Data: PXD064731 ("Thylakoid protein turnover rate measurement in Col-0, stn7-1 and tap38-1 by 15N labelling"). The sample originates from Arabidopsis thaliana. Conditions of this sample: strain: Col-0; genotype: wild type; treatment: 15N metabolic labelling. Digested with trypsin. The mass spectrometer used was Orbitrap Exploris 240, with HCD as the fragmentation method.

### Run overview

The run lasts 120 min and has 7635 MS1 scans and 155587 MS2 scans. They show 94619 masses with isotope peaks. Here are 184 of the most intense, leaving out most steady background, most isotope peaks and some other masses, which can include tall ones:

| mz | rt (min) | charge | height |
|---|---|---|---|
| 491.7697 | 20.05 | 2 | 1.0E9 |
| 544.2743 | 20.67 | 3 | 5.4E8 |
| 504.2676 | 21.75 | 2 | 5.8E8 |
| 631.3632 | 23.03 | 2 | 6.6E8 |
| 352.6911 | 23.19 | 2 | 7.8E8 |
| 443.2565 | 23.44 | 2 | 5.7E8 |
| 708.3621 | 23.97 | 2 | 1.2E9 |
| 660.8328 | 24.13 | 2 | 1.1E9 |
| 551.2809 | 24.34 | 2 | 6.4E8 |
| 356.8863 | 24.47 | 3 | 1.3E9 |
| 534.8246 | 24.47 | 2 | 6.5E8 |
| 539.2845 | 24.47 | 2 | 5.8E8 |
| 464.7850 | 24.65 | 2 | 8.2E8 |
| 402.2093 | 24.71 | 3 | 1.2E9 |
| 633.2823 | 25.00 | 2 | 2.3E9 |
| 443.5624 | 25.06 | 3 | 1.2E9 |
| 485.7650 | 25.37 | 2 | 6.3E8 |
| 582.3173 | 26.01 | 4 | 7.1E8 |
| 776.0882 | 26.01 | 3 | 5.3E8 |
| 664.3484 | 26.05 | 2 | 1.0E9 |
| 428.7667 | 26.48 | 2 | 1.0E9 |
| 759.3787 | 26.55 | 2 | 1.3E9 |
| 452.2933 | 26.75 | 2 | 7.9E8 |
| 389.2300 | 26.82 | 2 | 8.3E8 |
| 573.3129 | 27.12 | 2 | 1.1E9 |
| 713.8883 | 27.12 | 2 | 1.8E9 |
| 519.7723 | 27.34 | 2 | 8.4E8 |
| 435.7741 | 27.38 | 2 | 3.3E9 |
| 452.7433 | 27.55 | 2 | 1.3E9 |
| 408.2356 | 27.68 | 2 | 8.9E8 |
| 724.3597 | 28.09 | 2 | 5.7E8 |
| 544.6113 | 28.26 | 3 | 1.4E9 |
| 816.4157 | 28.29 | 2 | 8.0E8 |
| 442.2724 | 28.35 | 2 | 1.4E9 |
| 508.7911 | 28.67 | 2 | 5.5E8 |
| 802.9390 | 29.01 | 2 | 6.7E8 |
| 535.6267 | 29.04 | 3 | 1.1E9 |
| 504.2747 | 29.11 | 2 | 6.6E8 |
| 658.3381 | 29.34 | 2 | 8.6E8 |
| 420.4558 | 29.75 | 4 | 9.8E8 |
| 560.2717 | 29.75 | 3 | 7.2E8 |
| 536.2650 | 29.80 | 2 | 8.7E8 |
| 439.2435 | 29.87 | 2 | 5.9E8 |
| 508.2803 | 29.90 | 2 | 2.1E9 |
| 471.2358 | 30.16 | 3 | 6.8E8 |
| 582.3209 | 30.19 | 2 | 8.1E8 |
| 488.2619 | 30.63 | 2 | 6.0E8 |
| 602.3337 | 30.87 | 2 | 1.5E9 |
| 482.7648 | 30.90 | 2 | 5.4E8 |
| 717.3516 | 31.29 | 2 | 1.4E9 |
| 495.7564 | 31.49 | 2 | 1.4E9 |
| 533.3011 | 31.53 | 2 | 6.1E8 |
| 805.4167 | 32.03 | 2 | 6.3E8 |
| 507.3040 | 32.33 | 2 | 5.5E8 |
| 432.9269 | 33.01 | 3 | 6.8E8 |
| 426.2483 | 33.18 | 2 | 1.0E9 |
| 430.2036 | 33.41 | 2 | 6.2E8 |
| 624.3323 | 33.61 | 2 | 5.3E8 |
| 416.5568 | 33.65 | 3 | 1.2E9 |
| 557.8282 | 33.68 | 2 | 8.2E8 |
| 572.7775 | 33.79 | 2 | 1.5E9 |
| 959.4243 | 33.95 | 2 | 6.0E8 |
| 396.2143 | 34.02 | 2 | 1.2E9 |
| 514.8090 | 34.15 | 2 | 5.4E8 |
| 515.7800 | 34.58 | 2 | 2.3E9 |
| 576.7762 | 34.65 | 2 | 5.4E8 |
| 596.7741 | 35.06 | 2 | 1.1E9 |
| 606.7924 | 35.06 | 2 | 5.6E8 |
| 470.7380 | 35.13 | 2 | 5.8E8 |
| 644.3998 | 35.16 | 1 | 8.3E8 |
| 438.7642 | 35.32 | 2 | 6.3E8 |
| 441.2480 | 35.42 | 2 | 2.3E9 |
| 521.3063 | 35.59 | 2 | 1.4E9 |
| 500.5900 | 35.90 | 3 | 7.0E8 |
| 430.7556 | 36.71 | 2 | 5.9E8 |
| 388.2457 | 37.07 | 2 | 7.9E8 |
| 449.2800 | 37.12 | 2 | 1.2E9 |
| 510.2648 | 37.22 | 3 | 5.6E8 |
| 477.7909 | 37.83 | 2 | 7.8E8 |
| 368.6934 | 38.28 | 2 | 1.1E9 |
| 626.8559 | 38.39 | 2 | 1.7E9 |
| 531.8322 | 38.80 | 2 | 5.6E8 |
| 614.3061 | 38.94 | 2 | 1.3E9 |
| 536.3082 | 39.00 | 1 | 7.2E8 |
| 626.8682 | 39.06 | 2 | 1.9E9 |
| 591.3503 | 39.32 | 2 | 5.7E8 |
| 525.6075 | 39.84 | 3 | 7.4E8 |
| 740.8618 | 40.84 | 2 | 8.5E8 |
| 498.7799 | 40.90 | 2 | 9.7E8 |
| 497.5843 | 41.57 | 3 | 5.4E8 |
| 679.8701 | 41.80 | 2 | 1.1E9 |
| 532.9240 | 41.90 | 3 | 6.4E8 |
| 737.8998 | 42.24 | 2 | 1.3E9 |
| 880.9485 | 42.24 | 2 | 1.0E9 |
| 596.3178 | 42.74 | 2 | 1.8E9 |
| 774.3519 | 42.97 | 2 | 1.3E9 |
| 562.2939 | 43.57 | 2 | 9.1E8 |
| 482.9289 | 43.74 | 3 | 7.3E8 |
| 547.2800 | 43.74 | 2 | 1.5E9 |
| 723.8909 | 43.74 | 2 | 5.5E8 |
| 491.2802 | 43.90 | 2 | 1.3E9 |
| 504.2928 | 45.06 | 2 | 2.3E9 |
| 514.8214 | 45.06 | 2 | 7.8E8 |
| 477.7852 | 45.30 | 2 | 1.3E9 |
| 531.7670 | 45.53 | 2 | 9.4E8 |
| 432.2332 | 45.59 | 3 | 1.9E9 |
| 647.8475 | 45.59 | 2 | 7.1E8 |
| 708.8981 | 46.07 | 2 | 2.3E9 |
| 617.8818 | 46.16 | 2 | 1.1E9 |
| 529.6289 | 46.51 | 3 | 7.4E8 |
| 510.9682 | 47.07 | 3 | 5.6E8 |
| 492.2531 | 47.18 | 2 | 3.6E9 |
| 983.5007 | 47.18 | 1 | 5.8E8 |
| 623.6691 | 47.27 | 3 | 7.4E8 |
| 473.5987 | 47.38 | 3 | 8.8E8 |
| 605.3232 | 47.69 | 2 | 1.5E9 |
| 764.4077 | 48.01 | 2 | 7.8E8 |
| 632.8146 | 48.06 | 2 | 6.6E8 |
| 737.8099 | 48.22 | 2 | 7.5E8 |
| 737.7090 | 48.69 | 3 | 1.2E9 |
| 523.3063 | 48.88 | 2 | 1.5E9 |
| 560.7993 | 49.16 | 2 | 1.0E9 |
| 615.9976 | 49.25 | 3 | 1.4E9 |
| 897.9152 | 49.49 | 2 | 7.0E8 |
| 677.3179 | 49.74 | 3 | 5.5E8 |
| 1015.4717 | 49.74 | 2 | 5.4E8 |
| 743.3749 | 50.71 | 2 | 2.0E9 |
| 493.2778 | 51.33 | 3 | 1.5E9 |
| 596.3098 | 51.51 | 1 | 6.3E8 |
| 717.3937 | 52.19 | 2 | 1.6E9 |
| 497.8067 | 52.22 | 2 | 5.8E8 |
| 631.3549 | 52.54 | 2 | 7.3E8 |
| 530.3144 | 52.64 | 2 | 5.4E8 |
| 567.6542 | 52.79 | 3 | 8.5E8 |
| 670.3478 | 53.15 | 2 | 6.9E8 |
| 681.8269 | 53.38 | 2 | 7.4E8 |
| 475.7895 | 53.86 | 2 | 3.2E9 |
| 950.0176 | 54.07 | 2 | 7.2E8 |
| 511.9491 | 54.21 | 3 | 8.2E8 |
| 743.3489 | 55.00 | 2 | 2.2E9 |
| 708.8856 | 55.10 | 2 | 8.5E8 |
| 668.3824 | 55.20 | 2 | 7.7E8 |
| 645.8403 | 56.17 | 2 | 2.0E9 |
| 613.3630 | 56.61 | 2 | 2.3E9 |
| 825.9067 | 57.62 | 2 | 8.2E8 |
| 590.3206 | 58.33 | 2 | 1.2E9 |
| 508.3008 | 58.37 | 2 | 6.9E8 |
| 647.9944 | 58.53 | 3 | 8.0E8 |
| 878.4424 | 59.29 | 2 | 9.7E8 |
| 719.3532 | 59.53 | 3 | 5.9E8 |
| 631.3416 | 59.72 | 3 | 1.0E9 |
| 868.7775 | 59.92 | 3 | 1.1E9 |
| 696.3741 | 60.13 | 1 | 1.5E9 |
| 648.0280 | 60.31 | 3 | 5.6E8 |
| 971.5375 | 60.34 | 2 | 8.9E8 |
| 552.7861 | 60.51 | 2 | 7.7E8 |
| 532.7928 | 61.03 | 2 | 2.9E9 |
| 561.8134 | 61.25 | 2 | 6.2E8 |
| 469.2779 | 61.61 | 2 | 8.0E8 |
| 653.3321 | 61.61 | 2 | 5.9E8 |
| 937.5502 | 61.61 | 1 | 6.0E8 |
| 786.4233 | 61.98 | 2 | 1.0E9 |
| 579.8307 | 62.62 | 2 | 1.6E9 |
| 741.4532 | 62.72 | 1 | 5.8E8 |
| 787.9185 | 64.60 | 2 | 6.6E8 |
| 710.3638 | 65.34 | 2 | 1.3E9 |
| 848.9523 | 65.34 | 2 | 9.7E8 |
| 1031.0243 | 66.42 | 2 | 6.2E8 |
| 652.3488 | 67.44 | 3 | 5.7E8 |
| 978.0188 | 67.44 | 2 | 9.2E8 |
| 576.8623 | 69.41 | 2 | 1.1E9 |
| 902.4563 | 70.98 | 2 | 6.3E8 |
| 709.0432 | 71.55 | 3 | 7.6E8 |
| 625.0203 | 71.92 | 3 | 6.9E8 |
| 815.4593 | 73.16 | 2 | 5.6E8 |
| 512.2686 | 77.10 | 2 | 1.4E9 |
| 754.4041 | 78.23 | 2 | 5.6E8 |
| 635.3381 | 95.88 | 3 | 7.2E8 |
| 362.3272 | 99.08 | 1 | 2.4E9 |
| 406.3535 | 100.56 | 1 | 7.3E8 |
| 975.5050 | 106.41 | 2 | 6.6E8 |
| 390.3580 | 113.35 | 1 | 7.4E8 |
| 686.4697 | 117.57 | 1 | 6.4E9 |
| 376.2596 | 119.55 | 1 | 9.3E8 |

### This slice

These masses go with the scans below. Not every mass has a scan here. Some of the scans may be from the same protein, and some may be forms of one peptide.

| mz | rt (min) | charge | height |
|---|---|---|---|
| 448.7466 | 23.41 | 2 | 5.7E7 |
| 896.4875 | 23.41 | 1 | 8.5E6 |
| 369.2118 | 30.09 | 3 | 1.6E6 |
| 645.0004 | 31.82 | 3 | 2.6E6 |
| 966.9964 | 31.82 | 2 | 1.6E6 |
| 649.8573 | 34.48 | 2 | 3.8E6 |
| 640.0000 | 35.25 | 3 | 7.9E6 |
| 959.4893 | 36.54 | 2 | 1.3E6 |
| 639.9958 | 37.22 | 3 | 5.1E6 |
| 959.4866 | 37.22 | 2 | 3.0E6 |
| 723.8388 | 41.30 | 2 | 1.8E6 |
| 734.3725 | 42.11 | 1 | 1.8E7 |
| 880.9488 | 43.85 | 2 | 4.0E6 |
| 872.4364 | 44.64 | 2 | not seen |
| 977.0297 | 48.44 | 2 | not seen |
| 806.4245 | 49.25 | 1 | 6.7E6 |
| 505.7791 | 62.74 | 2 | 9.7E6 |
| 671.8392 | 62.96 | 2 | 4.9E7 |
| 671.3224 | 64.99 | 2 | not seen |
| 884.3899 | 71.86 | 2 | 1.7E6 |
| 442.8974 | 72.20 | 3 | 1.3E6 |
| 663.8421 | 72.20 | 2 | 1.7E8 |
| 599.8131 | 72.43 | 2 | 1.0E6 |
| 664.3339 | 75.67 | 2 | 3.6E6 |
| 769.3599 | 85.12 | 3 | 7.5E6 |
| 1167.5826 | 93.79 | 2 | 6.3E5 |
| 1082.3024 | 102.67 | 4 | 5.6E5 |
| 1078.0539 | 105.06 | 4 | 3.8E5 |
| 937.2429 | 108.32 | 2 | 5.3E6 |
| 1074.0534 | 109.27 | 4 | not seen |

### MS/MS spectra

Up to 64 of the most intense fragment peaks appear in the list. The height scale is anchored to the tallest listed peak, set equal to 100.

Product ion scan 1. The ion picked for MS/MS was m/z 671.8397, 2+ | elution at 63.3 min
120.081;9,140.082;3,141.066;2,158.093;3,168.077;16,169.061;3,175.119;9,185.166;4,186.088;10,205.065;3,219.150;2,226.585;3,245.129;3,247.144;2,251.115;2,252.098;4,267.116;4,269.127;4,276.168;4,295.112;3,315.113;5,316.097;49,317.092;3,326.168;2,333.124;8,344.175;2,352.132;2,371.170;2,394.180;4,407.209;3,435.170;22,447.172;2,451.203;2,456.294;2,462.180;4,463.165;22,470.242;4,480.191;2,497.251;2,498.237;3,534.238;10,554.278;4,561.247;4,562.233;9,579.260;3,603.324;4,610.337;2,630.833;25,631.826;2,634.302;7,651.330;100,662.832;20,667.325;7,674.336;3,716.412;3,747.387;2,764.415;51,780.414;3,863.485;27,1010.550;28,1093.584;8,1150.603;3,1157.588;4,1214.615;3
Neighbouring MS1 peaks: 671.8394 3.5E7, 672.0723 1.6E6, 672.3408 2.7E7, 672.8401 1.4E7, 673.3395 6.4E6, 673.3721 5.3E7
Interpretation: QGM[Oxidation]FVIPFMTR
How sure: confident
Competing matches: none close
Peak annotations: 651.33: y5, 764.42: y6, 316.10: b3-NH3, 1010.55: y8, 863.49: y7, 463.17: b4-NH3, 662.83: p-H2O^2, 168.08: b2-H2O, 186.09: b2, 175.12: y1, 120.08: imm(F), 562.23: b5-NH3, 1093.58: y9-CH4SO, 333.12: b3, 634.30: y5-NH3, 315.11: b3-H2O, 394.18: int M[Oxidation]FV, 1157.59: y9, 561.25: b5-H2O, 554.28: y4, 269.13: b3-CH4SO, 276.17: y2, 267.12: int M[Oxidation]F-CO, 462.18: b4-H2O, 295.11: int M[Oxidation]F, 158.09: a2, 245.13: int PF, 169.06: b2-NH3, 674.34: b6-H2O, 407.21: y3, 1214.62: y10, 205.07: int GM[Oxidation], 579.26: b5, 326.17: y5^2, 480.19: b4, 219.15: int FV-CO, 247.14: int FV, 451.20: int GM[Oxidation]FV, 747.39: y6-NH3, 352.13: int GM[Oxidation]F

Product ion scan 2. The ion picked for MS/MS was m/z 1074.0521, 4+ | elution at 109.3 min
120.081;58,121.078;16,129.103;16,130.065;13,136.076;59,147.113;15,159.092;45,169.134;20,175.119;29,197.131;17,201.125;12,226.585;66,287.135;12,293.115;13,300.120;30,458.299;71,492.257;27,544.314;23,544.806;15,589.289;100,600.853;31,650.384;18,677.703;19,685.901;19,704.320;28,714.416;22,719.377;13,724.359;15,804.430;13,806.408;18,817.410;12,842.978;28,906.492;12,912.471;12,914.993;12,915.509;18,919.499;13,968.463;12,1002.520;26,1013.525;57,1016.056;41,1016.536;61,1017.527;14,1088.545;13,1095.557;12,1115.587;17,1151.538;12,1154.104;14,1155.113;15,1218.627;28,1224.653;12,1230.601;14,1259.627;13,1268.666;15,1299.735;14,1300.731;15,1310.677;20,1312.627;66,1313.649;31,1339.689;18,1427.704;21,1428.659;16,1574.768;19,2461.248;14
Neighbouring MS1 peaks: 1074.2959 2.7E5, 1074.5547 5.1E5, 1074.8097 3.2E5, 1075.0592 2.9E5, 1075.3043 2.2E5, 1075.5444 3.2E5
Interpretation: LLAVHIMHTALVAGWAGSMALYELAVFDPSDPVLDPMWR
How sure: probable
Competing matches: none close
Peak annotations: 589.29: y4, 1312.63: y11, 136.08: imm(Y), 120.08: imm(F), 1013.53: y8, 159.09: imm(W), 1016.06: b20^2, 600.85: b11^2, 300.12: int DPS, 175.12: y1, 704.32: y5, 1218.63: b23^2, 842.98: b16^2, 544.31: b10^2, 714.42: b14^2, 169.13: int PV-CO, 1310.68: b25^2, 677.70: b20^3, 685.90: b13^2, 650.38: b12^2, 915.51: b8, 197.13: int PV, 1300.73: b12 isotope, 1299.74: b12, 1154.10: b22^2, 293.12: int YE, 817.41: y6, 914.99: b18^2

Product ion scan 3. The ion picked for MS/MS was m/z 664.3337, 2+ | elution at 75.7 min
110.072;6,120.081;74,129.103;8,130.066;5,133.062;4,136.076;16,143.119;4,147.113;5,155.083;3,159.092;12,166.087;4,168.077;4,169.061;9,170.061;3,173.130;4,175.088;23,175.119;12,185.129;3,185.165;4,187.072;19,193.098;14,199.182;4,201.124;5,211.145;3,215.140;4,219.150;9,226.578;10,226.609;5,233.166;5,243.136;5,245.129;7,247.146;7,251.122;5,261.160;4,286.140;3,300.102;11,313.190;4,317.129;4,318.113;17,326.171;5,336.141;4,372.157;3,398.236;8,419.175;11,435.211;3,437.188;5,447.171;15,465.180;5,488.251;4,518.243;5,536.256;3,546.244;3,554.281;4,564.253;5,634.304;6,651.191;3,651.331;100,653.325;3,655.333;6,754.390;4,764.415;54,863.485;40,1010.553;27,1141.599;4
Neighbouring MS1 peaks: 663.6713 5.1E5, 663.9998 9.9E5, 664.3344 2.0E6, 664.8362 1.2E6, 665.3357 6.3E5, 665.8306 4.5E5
Compared with scan 1, this peptide measures about 15.01 Da lighter. Recurring here: that scan's y1, y4, y5, y5^2, y6, y7 and y8. Moved by the same mass: scan 1's b3 to 318.11, b4 to 465.18, b5 to 564.25.
Interpretation: Q[Deamidated]GMFVIPFMTR
How sure: confident
Competing matches: none close
Peak annotations: 651.33: y5, 120.08: imm(F), 764.42: y6, 863.49: y7, 1010.55: y8, 187.07: b2, 318.11: b3, 447.17: b4-H2O, 175.12: y1, 300.10: b3-H2O, 169.06: b2-H2O, 219.15: int FV-CO, 247.15: int FV, 245.13: int PF, 655.33: p-H2O^2, 634.30: y5-NH3, 465.18: b4, 437.19: a4, 326.17: y5^2, 564.25: b5, 336.14: int GMF, 1141.60: y9, 554.28: y4, 435.21: int GMFV, 546.24: b5-H2O, 211.15: int IP, 536.26: a5

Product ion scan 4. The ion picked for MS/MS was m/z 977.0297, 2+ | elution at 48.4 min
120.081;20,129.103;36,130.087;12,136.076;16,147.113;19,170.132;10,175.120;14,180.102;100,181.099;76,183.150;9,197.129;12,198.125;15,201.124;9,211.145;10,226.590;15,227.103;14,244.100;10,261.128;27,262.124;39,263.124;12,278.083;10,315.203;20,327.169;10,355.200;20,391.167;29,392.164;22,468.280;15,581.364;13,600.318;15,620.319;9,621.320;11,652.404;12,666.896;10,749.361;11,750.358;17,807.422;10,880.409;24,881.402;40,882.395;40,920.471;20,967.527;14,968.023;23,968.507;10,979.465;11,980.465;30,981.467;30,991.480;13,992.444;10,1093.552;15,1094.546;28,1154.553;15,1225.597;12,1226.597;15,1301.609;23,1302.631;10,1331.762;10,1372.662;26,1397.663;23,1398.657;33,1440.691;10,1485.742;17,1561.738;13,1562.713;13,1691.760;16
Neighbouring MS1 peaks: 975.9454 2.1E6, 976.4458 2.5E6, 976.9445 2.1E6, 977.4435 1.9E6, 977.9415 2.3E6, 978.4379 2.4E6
Interpretation: IPEKLAFYDYIGNNPAK
How sure: probable
Competing matches: none close
Peak annotations: 129.10: y1-H2O, 1372.66: y12, 1301.61: y11, 355.20: int PEK, 120.08: imm(F), 920.47: y16^2, 315.20: y3, 147.11: y1, 1485.74: y13, 136.08: imm(Y), 468.28: b4, 1154.55: y10, 600.32: y6, 581.36: b5, 991.48: y9, 652.40: b6, 130.09: y1-NH3, 211.15: b2, 807.42: y14^2, 968.51: p-NH3^2, 183.15: a2, 201.12: y2-NH3

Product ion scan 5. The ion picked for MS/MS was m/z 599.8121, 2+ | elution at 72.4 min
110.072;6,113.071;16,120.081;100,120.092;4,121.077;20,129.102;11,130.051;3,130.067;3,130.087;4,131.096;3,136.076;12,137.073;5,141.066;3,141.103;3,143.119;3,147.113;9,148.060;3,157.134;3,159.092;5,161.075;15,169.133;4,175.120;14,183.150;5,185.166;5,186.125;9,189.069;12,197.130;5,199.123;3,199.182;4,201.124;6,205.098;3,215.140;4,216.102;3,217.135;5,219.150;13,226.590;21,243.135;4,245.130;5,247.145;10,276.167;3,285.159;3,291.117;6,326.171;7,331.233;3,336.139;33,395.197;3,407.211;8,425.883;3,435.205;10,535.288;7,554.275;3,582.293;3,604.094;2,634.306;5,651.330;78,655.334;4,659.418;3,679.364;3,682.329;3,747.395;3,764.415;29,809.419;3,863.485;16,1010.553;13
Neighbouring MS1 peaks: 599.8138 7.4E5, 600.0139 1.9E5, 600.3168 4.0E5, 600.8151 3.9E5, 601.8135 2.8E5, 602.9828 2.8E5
Compared with scan 3, this peptide measures about 129.04 Da lighter. The peaks in common include scan 3's y1, y4, y5, y5^2, y6, y7 and y8. Moved by the same mass: scan 3's b3 to 189.07 (b2 here), b4 to 336.14 (b3 here), b5 to 435.21 (b4 here).
Interpretation: GMFVIPFMTR
How sure: confident
Competing matches: none close
Peak annotations: 120.08: imm(F), 651.33: y5, 336.14: b3, 764.42: y6, 863.49: y7, 161.08: a2, 175.12: y1, 219.15: int FV-CO, 1010.55: y8, 189.07: b2, 435.21: b4, 247.15: int FV, 407.21: y3, 326.17: y5^2, 634.31: y5-NH3, 217.14: int PF-CO, 245.13: int PF, 554.28: y4, 747.40: y6-NH3, 276.17: y2

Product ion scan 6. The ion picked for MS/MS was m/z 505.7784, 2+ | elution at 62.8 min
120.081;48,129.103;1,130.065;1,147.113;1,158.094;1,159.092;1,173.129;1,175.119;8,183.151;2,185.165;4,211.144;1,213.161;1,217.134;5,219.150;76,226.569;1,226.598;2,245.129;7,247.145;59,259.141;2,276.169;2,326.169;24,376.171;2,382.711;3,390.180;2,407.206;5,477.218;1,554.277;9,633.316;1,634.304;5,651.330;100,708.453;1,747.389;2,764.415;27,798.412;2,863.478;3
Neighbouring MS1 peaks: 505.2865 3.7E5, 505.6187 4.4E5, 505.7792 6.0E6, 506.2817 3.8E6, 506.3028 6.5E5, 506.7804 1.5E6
Against scan 5, this peptide measures about 188.07 Da lighter. Shared peaks include scan 5's y1, y2, y3, y4, y5, y5^2, y6 and y7. Shifted by that mass: scan 5's b4 to 247.15 (b2 here).
Interpretation: FVIPFMTR
How sure: confident
Competing matches: none close
Peak annotations: 651.33: y5, 219.15: a2, 247.15: b2, 120.08: imm(F), 764.42: y6, 326.17: y5^2, 554.28: y4, 175.12: y1, 245.13: int PF, 634.30: y5-NH3, 407.21: y3, 217.13: int PF-CO, 185.17: int VI-CO, 863.48: y7, 382.71: y6^2, 183.15: int IP-CO, 390.18: y3-NH3, 376.17: int PFM, 747.39: y6-NH3, 259.14: y2-NH3, 276.17: y2, 213.16: int VI, 477.22: int PFMT, 211.14: int IP, 633.32: y5-H2O, 158.09: y1-NH3

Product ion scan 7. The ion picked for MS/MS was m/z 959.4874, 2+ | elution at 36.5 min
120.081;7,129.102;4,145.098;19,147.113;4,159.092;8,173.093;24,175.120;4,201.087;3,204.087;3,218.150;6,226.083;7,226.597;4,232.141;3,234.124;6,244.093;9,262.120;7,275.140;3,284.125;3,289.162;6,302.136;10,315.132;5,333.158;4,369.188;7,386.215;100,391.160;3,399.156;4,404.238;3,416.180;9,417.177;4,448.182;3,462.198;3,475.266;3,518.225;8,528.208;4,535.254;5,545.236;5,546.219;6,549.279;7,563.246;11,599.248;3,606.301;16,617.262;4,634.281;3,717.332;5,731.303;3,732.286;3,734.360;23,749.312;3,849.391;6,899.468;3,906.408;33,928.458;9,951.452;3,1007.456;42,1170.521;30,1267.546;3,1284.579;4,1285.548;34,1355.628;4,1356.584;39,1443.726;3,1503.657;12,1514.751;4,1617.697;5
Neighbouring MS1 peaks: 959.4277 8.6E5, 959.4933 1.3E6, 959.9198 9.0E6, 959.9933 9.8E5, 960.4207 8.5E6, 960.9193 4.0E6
Interpretation: RVSAGLAEN[Deamidated]QSLSEAWAK
How sure: possible
Competing matches: none close
Peak annotations: 159.09: imm(W), 218.15: y2, 1514.75: b15, 147.11: y1, 129.10: y1-H2O, 475.27: y4, 1443.73: b14, 899.47: b9

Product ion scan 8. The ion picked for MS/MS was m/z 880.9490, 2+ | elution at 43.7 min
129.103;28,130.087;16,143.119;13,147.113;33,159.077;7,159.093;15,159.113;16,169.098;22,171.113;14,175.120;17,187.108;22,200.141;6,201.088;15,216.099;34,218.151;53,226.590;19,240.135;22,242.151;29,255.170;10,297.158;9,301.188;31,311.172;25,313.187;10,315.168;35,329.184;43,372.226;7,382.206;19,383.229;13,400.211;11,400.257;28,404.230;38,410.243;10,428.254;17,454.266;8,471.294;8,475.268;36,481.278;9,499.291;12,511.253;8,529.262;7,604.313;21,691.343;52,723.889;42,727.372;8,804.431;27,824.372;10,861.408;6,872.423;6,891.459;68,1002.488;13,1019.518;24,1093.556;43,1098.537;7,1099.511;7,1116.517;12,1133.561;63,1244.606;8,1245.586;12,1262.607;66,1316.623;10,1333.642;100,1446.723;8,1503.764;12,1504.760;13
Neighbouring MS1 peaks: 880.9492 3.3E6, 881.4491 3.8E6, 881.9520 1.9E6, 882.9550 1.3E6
Interpretation: VSAGLAENQSLSEAWAK
How sure: confident
Competing matches: none close
Peak annotations: 1333.64: y12, 891.46: y8, 1262.61: y11, 1133.56: y10, 218.15: y2, 691.34: y6, 329.18: int QSL, 404.23: y3, 475.27: y4, 315.17: b4, 216.10: int QS, 147.11: y1, 242.15: int AGL, 400.26: a5, 129.10: y1-H2O, 804.43: y7, 311.17: int QSL-H2O, 1019.52: y9, 187.11: b2, 169.10: b2-H2O, 240.14: b3-H2O, 604.31: y5, 428.25: b5, 130.09: y1-NH3, 159.11: a2, 201.09: int AE, 159.09: imm(W), 171.11: int GL, 143.12: int GL-CO, 1002.49: y9-NH3, 499.29: b6, 1245.59: y11-NH3, 410.24: b5-H2O, 313.19: int AGLA, 1316.62: y12-NH3, 297.16: b4-H2O, 481.28: b6-H2O, 1446.72: y13, 471.29: a6, 159.08: int SA, 200.14: y2-H2O

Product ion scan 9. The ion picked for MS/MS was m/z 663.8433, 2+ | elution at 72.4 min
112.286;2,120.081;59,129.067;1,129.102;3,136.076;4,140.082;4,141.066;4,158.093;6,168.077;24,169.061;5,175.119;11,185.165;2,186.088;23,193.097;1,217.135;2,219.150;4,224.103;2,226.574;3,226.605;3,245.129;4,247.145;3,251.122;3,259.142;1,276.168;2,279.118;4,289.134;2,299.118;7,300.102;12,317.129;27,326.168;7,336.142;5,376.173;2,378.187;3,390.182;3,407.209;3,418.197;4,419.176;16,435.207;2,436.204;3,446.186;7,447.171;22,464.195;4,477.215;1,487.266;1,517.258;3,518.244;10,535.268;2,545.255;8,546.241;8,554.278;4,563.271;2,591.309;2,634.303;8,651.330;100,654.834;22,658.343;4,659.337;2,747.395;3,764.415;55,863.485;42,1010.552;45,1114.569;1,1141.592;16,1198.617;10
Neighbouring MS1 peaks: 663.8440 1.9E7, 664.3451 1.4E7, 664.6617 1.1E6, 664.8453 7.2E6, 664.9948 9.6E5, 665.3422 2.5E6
Relative to scan 3, this peptide measures about 0.98 Da lighter. Shared peaks include that scan's y1, y4, y5, y5^2, y6, y7, y8 and y9. Moved by the same mass: scan 3's b2 to 186.09, b3 to 317.13, b4 to 464.20, b5 to 563.27.
Interpretation: QGMFVIPFMTR
How sure: confident
Competing matches: none close
Peak annotations: 651.33: y5, 120.08: imm(F), 764.42: y6, 1010.55: y8, 863.49: y7, 317.13: b3, 168.08: b2-H2O, 186.09: b2, 447.17: b4-NH3, 654.83: p-H2O^2, 1141.59: y9, 300.10: b3-NH3, 175.12: y1, 1198.62: y10, 546.24: b5-NH3, 545.26: b5-H2O, 634.30: y5-NH3, 299.12: b3-H2O, 446.19: b4-H2O, 326.17: y5^2, 158.09: a2, 336.14: int GMF, 169.06: b2-NH3, 219.15: int FV-CO, 554.28: y4, 464.20: b4, 658.34: b6-H2O, 245.13: int PF, 279.12: int MF, 251.12: int MF-CO, 436.20: a4, 407.21: y3, 247.15: int FV, 378.19: int MFV, 747.40: y6-NH3, 390.18: y3-NH3, 435.21: int GMFV, 289.13: a3, 276.17: y2, 376.17: int PFM, 217.14: int PF-CO, 563.27: b5, 535.27: a5, 259.14: y2-NH3, 477.22: int PFMT

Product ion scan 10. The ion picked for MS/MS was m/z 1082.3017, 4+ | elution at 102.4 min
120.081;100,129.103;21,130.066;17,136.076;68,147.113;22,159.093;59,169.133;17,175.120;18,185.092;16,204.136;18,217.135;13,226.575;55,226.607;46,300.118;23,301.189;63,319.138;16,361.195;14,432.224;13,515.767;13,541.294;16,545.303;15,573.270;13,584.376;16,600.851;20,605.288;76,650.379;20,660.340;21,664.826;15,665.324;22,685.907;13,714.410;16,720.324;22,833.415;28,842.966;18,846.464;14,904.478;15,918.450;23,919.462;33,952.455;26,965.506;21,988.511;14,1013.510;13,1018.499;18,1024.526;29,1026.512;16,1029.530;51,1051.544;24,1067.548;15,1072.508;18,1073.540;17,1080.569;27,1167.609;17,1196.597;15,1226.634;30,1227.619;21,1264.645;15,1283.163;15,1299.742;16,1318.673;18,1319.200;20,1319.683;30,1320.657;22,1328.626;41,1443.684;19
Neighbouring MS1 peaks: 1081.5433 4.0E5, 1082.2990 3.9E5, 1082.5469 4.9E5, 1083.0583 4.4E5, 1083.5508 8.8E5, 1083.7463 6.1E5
Interpretation: LLSVHIMHTALVAGWAGSMALYELAVFDPSDPVLDPM[Oxidation]WR isolated at M+1
How sure: likely
Competing matches: LLSVHIMHTALVAGWAGSMALYELAVFDPSDPVLDPMW[Oxidation]R isolated at M+1 (unlikely)
Peak annotations (first sequence): 120.08: imm(F), 605.29: y4, 136.08: imm(Y), 159.09: imm(W), 1029.53: y8, 1328.63: y11, 1226.63: b23^2, 1080.57: b21^2, 300.12: int DPS, 665.32: y11^2 isotope, 720.32: y5, 1443.68: y12, 175.12: y1, 1318.67: b25^2, 541.29: y4-CH4SO, 1283.16: b24^2, 664.83: y11^2, 988.51: b19^2, 361.20: y2

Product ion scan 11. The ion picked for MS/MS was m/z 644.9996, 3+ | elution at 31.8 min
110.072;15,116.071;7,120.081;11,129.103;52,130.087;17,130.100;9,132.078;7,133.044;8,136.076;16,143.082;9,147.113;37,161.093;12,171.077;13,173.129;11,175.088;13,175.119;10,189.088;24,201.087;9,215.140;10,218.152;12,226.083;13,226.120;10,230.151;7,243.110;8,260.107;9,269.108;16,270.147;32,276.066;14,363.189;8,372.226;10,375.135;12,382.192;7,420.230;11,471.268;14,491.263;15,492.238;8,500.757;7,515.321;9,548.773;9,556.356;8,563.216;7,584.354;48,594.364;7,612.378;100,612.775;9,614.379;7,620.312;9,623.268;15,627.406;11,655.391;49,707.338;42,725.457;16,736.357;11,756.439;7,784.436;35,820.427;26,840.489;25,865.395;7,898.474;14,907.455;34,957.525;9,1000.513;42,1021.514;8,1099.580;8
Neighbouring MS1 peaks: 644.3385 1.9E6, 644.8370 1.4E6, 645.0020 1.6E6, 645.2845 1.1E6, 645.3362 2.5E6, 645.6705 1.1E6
Interpretation: RVSAGLAENQSLSEAWSK
How sure: confident
Competing matches: none close
Peak annotations: 129.10: y1-H2O, 655.39: b7, 584.35: b6, 707.34: y6, 147.11: y1, 784.44: b8, 907.46: y8, 820.43: y7, 130.09: y1-NH3, 491.26: y4, 471.27: b5, 898.47: b9, 420.23: y3, 548.77: b11-NH3^2, 620.31: y5, 556.36: a6, 756.44: a8

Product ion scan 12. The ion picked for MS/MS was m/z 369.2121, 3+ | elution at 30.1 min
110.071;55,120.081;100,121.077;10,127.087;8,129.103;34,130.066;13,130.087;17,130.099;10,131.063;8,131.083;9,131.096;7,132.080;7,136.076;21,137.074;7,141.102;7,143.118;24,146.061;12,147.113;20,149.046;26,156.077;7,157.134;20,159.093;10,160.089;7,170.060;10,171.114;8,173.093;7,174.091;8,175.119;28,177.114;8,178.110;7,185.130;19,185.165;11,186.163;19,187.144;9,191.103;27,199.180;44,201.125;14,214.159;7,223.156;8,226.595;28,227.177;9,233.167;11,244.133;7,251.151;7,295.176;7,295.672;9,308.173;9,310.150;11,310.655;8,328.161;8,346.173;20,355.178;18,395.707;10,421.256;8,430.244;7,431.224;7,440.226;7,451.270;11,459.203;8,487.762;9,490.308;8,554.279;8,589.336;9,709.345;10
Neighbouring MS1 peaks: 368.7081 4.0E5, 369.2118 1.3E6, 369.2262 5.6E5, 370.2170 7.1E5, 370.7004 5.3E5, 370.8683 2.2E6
Interpretation: LLAVHIMHTA
How sure: confident
Competing matches: none close
Peak annotations: 110.07: imm(H), 199.18: a2, 191.10: y2, 346.17: y6-H2O^2, 355.18: y6^2, 310.15: y3-H2O, 709.35: y6, 395.71: y7-H2O^2, 308.17: int AVH, 487.76: y9-H2O^2, 227.18: b2, 421.26: int LAVH, 554.28: y5-H2O, 459.20: y4, 328.16: y3, 173.09: y2-H2O, 440.23: y8^2, 431.22: y8-H2O^2

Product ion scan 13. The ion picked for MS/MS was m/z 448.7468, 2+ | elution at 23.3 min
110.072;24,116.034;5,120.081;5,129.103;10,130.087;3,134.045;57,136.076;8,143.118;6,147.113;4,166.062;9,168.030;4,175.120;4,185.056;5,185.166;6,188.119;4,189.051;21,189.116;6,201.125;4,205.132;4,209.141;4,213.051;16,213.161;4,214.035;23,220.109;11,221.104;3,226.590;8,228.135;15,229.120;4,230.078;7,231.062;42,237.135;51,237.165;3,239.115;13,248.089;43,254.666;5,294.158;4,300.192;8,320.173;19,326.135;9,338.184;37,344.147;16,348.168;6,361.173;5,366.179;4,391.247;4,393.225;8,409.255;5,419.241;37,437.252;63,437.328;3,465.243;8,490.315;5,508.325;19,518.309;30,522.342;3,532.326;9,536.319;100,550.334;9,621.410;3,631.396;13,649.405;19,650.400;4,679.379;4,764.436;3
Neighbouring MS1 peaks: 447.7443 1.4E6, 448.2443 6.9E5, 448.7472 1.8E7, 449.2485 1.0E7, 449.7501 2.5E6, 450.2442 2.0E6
Interpretation: VHTVVLND
How sure: confident
Competing matches: none close
Peak annotations: 536.32: b5, 437.25: b4, 134.05: y1, 237.14: b2, 248.09: y2, 231.06: y2-NH3, 419.24: b4-H2O, 338.18: b3, 518.31: b5-H2O, 110.07: imm(H), 508.33: a5, 320.17: b3-H2O, 649.41: b6, 344.15: y3-NH3, 228.14: int LN, 631.40: b6-H2O, 239.12: int HT, 300.19: int TVV, 230.08: y2-H2O, 185.17: int VL-CO, 116.03: y1-H2O, 409.26: a4, 361.17: y3, 209.14: a2, 213.16: int VL, 201.13: int TV, 621.41: a6, 221.10: int HT-H2O

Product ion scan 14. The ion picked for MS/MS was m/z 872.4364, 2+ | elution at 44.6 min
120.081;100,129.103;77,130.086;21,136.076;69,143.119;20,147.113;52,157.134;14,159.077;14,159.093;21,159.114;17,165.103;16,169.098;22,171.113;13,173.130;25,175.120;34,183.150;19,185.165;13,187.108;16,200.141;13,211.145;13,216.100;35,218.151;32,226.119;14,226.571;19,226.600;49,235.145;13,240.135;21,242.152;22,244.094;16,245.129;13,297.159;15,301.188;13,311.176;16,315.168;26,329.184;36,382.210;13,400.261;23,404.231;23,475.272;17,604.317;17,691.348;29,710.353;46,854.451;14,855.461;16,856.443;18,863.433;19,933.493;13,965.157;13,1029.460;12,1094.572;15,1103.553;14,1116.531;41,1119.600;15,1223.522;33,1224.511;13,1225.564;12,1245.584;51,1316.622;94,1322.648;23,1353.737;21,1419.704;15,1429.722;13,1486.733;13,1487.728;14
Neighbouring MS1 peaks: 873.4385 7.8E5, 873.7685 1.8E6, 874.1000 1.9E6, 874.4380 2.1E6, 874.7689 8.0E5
Relative to scan 8, this peptide measures about 17.03 Da lighter. The peaks in common include scan 8's b2, b4, y1, y2, y3, y4, y5 and y6. Shifted by that mass: that scan's y10 to 1116.53, y11 to 1245.58, y12 to 1316.62, y13 to 1429.72.
Interpretation: VSAGLAEN[Ammonia-loss]QSLSEAWAK
How sure: possible
Competing matches: VSAGLAENQ[Ammonia-loss]SLSEAWAK (unlikely)
Peak annotations (first sequence): 1316.62: y12, 129.10: y1-H2O, 147.11: y1, 1245.58: y11, 1116.53: y10, 329.18: int QSL, 216.10: int SAG, 218.15: y2, 691.35: y6, 315.17: b4, 404.23: y3, 1322.65: b14-H2O, 242.15: int AGL, 169.10: b2-H2O, 130.09: y1-NH3, 240.14: b3-H2O, 159.09: imm(W), 863.43: p-H2O^2, 604.32: y5, 159.11: a2, 475.27: y4, 311.18: int QSL-H2O, 187.11: b2, 297.16: b4-H2O, 1487.73: y14 isotope, 1486.73: y14, 200.14: y2-H2O, 1429.72: y13

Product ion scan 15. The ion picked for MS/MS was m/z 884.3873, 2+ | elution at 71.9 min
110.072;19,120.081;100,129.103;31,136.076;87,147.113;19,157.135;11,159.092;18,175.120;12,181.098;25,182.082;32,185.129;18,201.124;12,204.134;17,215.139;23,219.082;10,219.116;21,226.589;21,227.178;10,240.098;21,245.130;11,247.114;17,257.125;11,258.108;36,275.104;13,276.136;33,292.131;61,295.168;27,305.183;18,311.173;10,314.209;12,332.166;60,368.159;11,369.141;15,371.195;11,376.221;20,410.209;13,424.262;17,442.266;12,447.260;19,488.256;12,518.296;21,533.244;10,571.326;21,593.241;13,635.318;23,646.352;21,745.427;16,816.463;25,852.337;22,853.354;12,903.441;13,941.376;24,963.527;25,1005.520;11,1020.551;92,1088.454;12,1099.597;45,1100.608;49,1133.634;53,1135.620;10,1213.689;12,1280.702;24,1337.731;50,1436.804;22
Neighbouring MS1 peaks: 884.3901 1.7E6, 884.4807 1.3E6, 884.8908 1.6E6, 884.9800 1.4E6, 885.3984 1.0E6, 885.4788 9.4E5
Interpretation: YQWDQGYFQQEIY
How sure: probable
Competing matches: none close
Peak annotations: 120.08: imm(F), 136.08: imm(Y), 292.13: b2, 182.08: y1, 295.17: y2, 941.38: b7, 159.09: imm(W), 275.10: b2-NH3, 593.24: b4, 1088.45: b8, 371.20: int QEI

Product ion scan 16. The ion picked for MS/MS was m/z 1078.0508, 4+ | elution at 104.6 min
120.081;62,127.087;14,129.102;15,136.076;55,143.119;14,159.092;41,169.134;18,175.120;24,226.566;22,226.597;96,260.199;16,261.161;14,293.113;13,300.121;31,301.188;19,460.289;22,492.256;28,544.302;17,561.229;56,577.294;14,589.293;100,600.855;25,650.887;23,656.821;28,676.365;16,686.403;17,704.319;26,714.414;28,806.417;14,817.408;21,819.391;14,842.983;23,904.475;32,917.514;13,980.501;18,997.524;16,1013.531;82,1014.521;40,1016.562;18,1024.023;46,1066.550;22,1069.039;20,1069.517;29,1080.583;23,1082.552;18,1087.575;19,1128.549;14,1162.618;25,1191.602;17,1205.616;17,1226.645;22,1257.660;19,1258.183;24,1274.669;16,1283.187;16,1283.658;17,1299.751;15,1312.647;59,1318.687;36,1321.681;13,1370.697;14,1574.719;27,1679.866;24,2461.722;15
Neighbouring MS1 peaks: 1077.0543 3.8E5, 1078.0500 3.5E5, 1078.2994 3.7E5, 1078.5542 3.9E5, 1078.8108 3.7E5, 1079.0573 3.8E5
Relative to scan 2, this peptide measures about 15.99 Da heavier. The peaks in common include scan 2's b14^2, b16^2, y1, y4, y5, y6, y8 and y11. Moved by the same mass, divided by the ion's charge: that scan's b23^2 to 1226.65, b25^2 to 1318.69.
Interpretation: LLAVHIMHTALVAGWAGSM[Oxidation]ALYELAVFDPSDPVLDPMWR
How sure: confident
Competing matches: none close
Peak annotations: 589.29: y4, 1013.53: y8, 120.08: imm(F), 1312.65: y11, 136.08: imm(Y), 1024.02: b20^2, 159.09: imm(W), 1318.69: b25^2, 300.12: int DPS, 714.41: b14^2, 656.82: y11^2, 1574.72: y13, 704.32: y5, 600.86: b11^2, 175.12: y1, 1080.58: b21^2, 842.98: b16^2, 1226.65: b23^2, 817.41: y6, 1016.56: b9, 544.30: b10^2, 1283.19: b24^2, 1299.75: b12, 1128.55: y9, 293.11: int YE

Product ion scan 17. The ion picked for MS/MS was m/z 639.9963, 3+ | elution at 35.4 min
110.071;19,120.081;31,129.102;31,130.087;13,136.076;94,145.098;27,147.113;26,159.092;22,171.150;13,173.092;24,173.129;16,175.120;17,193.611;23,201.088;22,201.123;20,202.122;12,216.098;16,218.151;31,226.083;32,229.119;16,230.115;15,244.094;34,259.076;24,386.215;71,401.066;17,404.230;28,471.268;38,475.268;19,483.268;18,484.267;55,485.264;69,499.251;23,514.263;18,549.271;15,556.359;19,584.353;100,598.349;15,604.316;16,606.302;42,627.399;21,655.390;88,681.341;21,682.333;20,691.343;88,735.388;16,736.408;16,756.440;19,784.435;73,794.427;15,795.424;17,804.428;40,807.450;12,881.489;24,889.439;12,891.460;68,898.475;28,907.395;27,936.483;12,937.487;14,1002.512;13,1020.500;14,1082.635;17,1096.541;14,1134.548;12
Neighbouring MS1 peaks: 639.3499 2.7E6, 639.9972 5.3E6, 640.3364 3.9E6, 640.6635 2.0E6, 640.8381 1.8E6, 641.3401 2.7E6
Compared with scan 8, the neutral mass is about 157.08 Da heavier. The peaks in common include that scan's y1, y2, y3, y4, y5, y6, y7 and y8.
Interpretation: RVSAGLAENQ[Deamidated]SLSEAWAK
How sure: confident
Competing matches: none close
Peak annotations: 584.35: b6, 691.34: y6, 655.39: b7, 784.44: b8, 891.46: y8, 804.43: y7, 471.27: b5, 244.09: int EN, 226.08: int EN-H2O, 218.15: y2, 129.10: y1-H2O, 120.08: b2-NH3^2, 898.48: b9, 404.23: y3, 147.11: y1, 173.09: int AE-CO, 201.09: int AE, 159.09: imm(W), 627.40: a7, 201.12: y2-NH3, 756.44: a8, 556.36: a6, 475.27: y4, 514.26: b10^2, 604.32: y5, 216.10: int SAG, 549.27: b11-NH3^2, 1096.54: b11-H2O, 1020.50: y9, 130.09: y1-NH3, 1134.55: y10

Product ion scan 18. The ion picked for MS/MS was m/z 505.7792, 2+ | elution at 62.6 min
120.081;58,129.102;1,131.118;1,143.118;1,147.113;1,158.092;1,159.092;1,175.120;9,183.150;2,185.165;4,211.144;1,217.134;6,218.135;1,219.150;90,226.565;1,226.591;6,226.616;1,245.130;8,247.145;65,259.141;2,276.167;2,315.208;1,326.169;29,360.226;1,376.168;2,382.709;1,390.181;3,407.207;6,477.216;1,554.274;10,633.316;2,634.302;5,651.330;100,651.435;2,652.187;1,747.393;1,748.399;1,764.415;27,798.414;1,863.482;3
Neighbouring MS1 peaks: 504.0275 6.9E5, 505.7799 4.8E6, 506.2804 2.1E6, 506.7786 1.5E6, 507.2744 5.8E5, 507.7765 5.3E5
The same precursor as scan 6 and at about the same time. The peaks in common include that scan's y2, y3, y4, y5, y5^2, y6, y6^2 and y7.
Interpretation: FVIPFMTR
How sure: confident
Competing matches: none close
Peak annotations: 651.33: y5, 219.15: a2, 247.15: b2, 120.08: imm(F), 326.17: y5^2, 764.42: y6, 554.27: y4, 175.12: y1, 245.13: int PF, 217.13: int PF-CO, 407.21: y3, 634.30: y5-NH3, 863.48: y7, 390.18: y3-NH3, 183.15: int IP-CO, 259.14: y2-NH3, 376.17: int PFM, 276.17: y2, 633.32: y5-H2O, 382.71: y6^2, 158.09: y1-NH3, 747.39: y6-NH3, 218.14: int PF-CO isotope, 211.14: int IP, 360.23: b3, 477.22: int PFMT

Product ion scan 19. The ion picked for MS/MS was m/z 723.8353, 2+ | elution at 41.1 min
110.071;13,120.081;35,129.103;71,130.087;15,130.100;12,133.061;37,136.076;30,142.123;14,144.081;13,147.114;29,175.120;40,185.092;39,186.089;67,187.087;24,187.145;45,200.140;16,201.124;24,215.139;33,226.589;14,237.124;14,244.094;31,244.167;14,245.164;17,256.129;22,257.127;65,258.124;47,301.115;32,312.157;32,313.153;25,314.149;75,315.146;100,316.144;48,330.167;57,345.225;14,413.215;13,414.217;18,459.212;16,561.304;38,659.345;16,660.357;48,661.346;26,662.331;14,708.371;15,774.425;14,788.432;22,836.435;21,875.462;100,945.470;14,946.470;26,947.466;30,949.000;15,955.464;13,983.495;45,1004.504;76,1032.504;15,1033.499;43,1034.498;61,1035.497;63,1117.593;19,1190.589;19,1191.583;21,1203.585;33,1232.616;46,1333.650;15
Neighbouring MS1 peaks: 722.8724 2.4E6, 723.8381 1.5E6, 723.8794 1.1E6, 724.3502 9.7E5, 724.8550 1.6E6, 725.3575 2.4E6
Interpretation: DQGYFQQEIYR
How sure: probable
Competing matches: none close
Peak annotations: 983.50: y7, 175.12: y1, 120.08: imm(F), 1203.59: y9, 301.12: b3, 244.09: b2, 136.08: imm(Y), 836.44: y6, 708.37: y5

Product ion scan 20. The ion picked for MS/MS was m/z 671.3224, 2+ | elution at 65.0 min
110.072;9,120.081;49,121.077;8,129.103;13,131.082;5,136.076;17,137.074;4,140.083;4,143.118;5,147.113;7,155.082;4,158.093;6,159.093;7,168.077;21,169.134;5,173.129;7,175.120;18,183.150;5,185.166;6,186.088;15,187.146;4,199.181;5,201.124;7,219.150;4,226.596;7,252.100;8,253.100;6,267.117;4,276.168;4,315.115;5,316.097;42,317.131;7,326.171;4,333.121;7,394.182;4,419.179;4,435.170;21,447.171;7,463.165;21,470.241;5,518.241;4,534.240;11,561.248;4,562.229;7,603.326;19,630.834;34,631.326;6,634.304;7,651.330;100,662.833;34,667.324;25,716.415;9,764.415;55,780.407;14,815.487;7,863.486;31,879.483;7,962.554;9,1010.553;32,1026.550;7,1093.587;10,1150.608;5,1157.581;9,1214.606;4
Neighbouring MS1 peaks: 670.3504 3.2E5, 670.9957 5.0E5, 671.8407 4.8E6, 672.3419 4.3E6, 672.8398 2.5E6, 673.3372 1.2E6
Interpretation: [Gln->pyro-Glu]-QGM[Oxidation]FVIPFM[Oxidation]TR
How sure: confident
Competing matches: none close
Peak annotations: 120.08: imm(F), 316.10: b3, 667.32: y5, 463.17: b4, 435.17: a4, 603.33: y5-CH4SO, 175.12: y1, 780.41: y6, 534.24: a5, 716.42: y6-CH4SO, 962.55: y8-CH4SO, 252.10: b3-CH4SO, 879.48: y7, 562.23: b5, 1026.55: y8, 158.09: y1-NH3, 394.18: int M[Oxidation]FV, 276.17: y2

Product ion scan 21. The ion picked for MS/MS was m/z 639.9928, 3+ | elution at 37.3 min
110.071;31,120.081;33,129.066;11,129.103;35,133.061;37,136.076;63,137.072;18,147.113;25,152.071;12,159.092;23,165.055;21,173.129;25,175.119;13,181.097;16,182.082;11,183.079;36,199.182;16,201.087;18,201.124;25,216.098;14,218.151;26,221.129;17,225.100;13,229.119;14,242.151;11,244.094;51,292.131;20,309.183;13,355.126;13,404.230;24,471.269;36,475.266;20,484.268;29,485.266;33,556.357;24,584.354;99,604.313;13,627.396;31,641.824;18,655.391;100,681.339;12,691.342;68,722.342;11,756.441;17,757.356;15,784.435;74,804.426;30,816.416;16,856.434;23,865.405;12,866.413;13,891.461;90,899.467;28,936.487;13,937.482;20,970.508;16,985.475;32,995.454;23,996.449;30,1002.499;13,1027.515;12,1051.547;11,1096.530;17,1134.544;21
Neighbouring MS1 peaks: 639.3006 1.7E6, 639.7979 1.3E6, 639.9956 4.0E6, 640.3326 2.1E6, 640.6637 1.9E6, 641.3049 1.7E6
Same precursor as scan 17, but 2 min later. A modification may sit on another residue here, which would move the fragments between the two sites. Shared peaks include that scan's y2, y3, y4, y5, y6, y7, y8 and y10.
Interpretation: RVSAGLAEN[Deamidated]QSLSEAWAK
How sure: probable
Competing matches: none close
Peak annotations: 655.39: b7, 584.35: b6, 891.46: y8, 784.44: b8, 691.34: y6, 244.09: int N[Deamidated]Q, 183.08: int AE-H2O, 471.27: b5, 129.10: y1-H2O, 120.08: b2-NH3^2, 627.40: a7, 804.43: y7, 899.47: b9, 218.15: y2, 201.12: y2-NH3, 147.11: y1, 404.23: y3, 556.36: a6, 159.09: imm(W), 1134.54: y10, 475.27: y4, 201.09: int AE, 756.44: a8, 216.10: int QS, 604.31: y5, 1002.50: y9-NH3, 1027.52: b10, 129.07: int AG, 242.15: int AGL

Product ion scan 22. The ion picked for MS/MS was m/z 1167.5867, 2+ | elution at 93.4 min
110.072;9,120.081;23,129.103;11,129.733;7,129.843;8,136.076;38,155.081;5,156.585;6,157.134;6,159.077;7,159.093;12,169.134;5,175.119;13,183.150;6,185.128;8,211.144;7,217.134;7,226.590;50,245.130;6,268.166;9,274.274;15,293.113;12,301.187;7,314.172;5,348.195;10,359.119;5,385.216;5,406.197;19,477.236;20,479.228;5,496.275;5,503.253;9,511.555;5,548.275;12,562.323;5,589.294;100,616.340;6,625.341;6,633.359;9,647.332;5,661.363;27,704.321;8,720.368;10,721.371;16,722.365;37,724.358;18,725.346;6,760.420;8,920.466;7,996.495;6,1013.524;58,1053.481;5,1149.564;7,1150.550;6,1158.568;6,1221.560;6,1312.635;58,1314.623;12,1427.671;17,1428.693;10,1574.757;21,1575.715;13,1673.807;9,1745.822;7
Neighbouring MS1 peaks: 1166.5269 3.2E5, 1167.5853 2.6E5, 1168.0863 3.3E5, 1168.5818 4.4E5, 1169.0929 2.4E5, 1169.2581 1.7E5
Compared with scan 2, the neutral mass is about 1959.02 Da lighter. Recurring here: that scan's y1, y4, y5, y8 and y11.
Interpretation: ALYELAVFDPSDPVLDPMWR
How sure: confident
Competing matches: none close
Peak annotations: 589.29: y4, 1013.52: y8, 1312.64: y11, 136.08: imm(Y), 661.36: b6, 120.08: imm(F), 1574.76: y13, 477.24: b4, 406.20: int LYE, 1427.67: y12, 175.12: y1, 293.11: int YE, 159.09: imm(W), 348.20: b3, 1673.81: y14, 633.36: a6, 704.32: y5, 760.42: b7, 185.13: b2, 920.47: y16-H2O^2, 157.13: a2, 1158.57: p-H2O^2, 996.50: y8-NH3, 314.17: int ELA

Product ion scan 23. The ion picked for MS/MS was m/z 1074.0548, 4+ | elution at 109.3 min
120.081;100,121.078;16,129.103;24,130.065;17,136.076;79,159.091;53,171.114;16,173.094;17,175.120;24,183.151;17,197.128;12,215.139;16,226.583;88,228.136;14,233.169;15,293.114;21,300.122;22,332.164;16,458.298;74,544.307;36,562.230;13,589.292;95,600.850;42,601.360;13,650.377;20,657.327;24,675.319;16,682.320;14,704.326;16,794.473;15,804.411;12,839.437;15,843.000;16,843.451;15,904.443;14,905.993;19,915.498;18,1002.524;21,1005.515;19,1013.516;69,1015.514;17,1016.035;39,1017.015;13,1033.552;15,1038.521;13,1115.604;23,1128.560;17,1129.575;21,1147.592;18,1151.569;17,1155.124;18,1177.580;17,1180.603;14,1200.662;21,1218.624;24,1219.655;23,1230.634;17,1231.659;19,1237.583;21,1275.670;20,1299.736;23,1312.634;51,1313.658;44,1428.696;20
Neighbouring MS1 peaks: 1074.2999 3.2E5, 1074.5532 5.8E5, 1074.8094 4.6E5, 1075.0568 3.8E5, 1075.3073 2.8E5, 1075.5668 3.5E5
Same precursor as scan 2 and at about the same time. Recurring here: that scan's b12^2, b20^2, b23^2, y1, y4, y5, y8 and y11.
Interpretation: LLAVHIMHTALVAGWAGSMALYELAVFDPSDPVLDPMWR
How sure: probable
Competing matches: none close
Peak annotations: 120.08: imm(F), 589.29: y4, 136.08: imm(Y), 1013.52: y8, 159.09: imm(W), 1312.63: y11, 600.85: b11^2, 1016.04: b20^2, 544.31: b10^2, 175.12: y1, 1218.62: b23^2, 1299.74: b12, 293.11: int YE, 650.38: b12^2, 905.99: b18-H2O^2, 1128.56: y9, 171.11: int AV, 704.33: y5, 228.14: int VAG, 197.13: int PV

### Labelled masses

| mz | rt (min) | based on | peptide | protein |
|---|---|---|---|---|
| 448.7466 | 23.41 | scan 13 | VHTVVLND | psbB |
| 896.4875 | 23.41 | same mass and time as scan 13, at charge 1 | VHTVVLND | psbB |
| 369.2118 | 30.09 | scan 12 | LLAVHIMHTA | psbB |
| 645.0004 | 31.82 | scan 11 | RVSAGLAENQSLSEAWSK | a variant or close relative of psbB |
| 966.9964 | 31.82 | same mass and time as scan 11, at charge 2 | RVSAGLAENQSLSEAWSK | a variant or close relative of psbB |
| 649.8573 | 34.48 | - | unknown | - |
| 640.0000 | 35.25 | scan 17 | RVSAGLAENQ[Deamidated]SLSEAWAK | psbB |
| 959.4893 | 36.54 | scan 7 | RVSAGLAEN[Deamidated]QSLSEAWAK (only a guess) | psbB, if the peptide is right |
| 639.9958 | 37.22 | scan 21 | RVSAGLAEN[Deamidated]QSLSEAWAK | psbB |
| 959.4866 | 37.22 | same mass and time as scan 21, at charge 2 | RVSAGLAEN[Deamidated]QSLSEAWAK | psbB |
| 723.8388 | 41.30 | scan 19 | DQGYFQQEIYR | psbB |
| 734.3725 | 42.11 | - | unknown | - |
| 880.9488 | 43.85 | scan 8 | VSAGLAENQSLSEAWAK | psbB |
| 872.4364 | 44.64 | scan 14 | VSAGLAEN[Ammonia-loss]QSLSEAWAK (uncertain) | psbB, if the peptide is right |
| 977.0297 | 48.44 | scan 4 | IPEKLAFYDYIGNNPAK | psbB |
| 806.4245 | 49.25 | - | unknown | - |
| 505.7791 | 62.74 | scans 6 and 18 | FVIPFMTR | psbB |
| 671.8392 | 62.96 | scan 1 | QGM[Oxidation]FVIPFMTR | psbB |
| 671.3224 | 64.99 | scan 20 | [Gln->pyro-Glu]-QGM[Oxidation]FVIPFM[Oxidation]TR | psbB |
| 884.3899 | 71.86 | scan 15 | YQWDQGYFQQEIY | psbB |
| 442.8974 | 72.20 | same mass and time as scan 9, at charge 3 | QGMFVIPFMTR | psbB |
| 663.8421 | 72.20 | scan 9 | QGMFVIPFMTR | psbB |
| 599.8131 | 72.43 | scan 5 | GMFVIPFMTR | psbB |
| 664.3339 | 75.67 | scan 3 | Q[Deamidated]GMFVIPFMTR | psbB |
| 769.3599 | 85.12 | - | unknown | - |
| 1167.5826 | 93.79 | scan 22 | ALYELAVFDPSDPVLDPMWR | psbB |
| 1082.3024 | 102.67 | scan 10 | LLSVHIMHTALVAGWAGSMALYELAVFDPSDPVLDPM[Oxidation]WR isolated at M+1 (site uncertain) | a variant or close relative of psbB |
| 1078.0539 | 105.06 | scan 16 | LLAVHIMHTALVAGWAGSM[Oxidation]ALYELAVFDPSDPVLDPMWR | psbB |
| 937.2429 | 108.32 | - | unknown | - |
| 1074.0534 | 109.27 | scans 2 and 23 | LLAVHIMHTALVAGWAGSMALYELAVFDPSDPVLDPMWR | psbB |

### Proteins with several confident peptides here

- Scans 1, 2, 3, 4, 5, 6, 8, 9, 10, 11, 12, 13, 15, 16, 17, 18, 19, 20, 21, 22 and 23: 14 peptides of Photosystem II CP47 reaction center protein (psbB, P56777) or of its close relatives. Scans 7 and 14 may belong here too.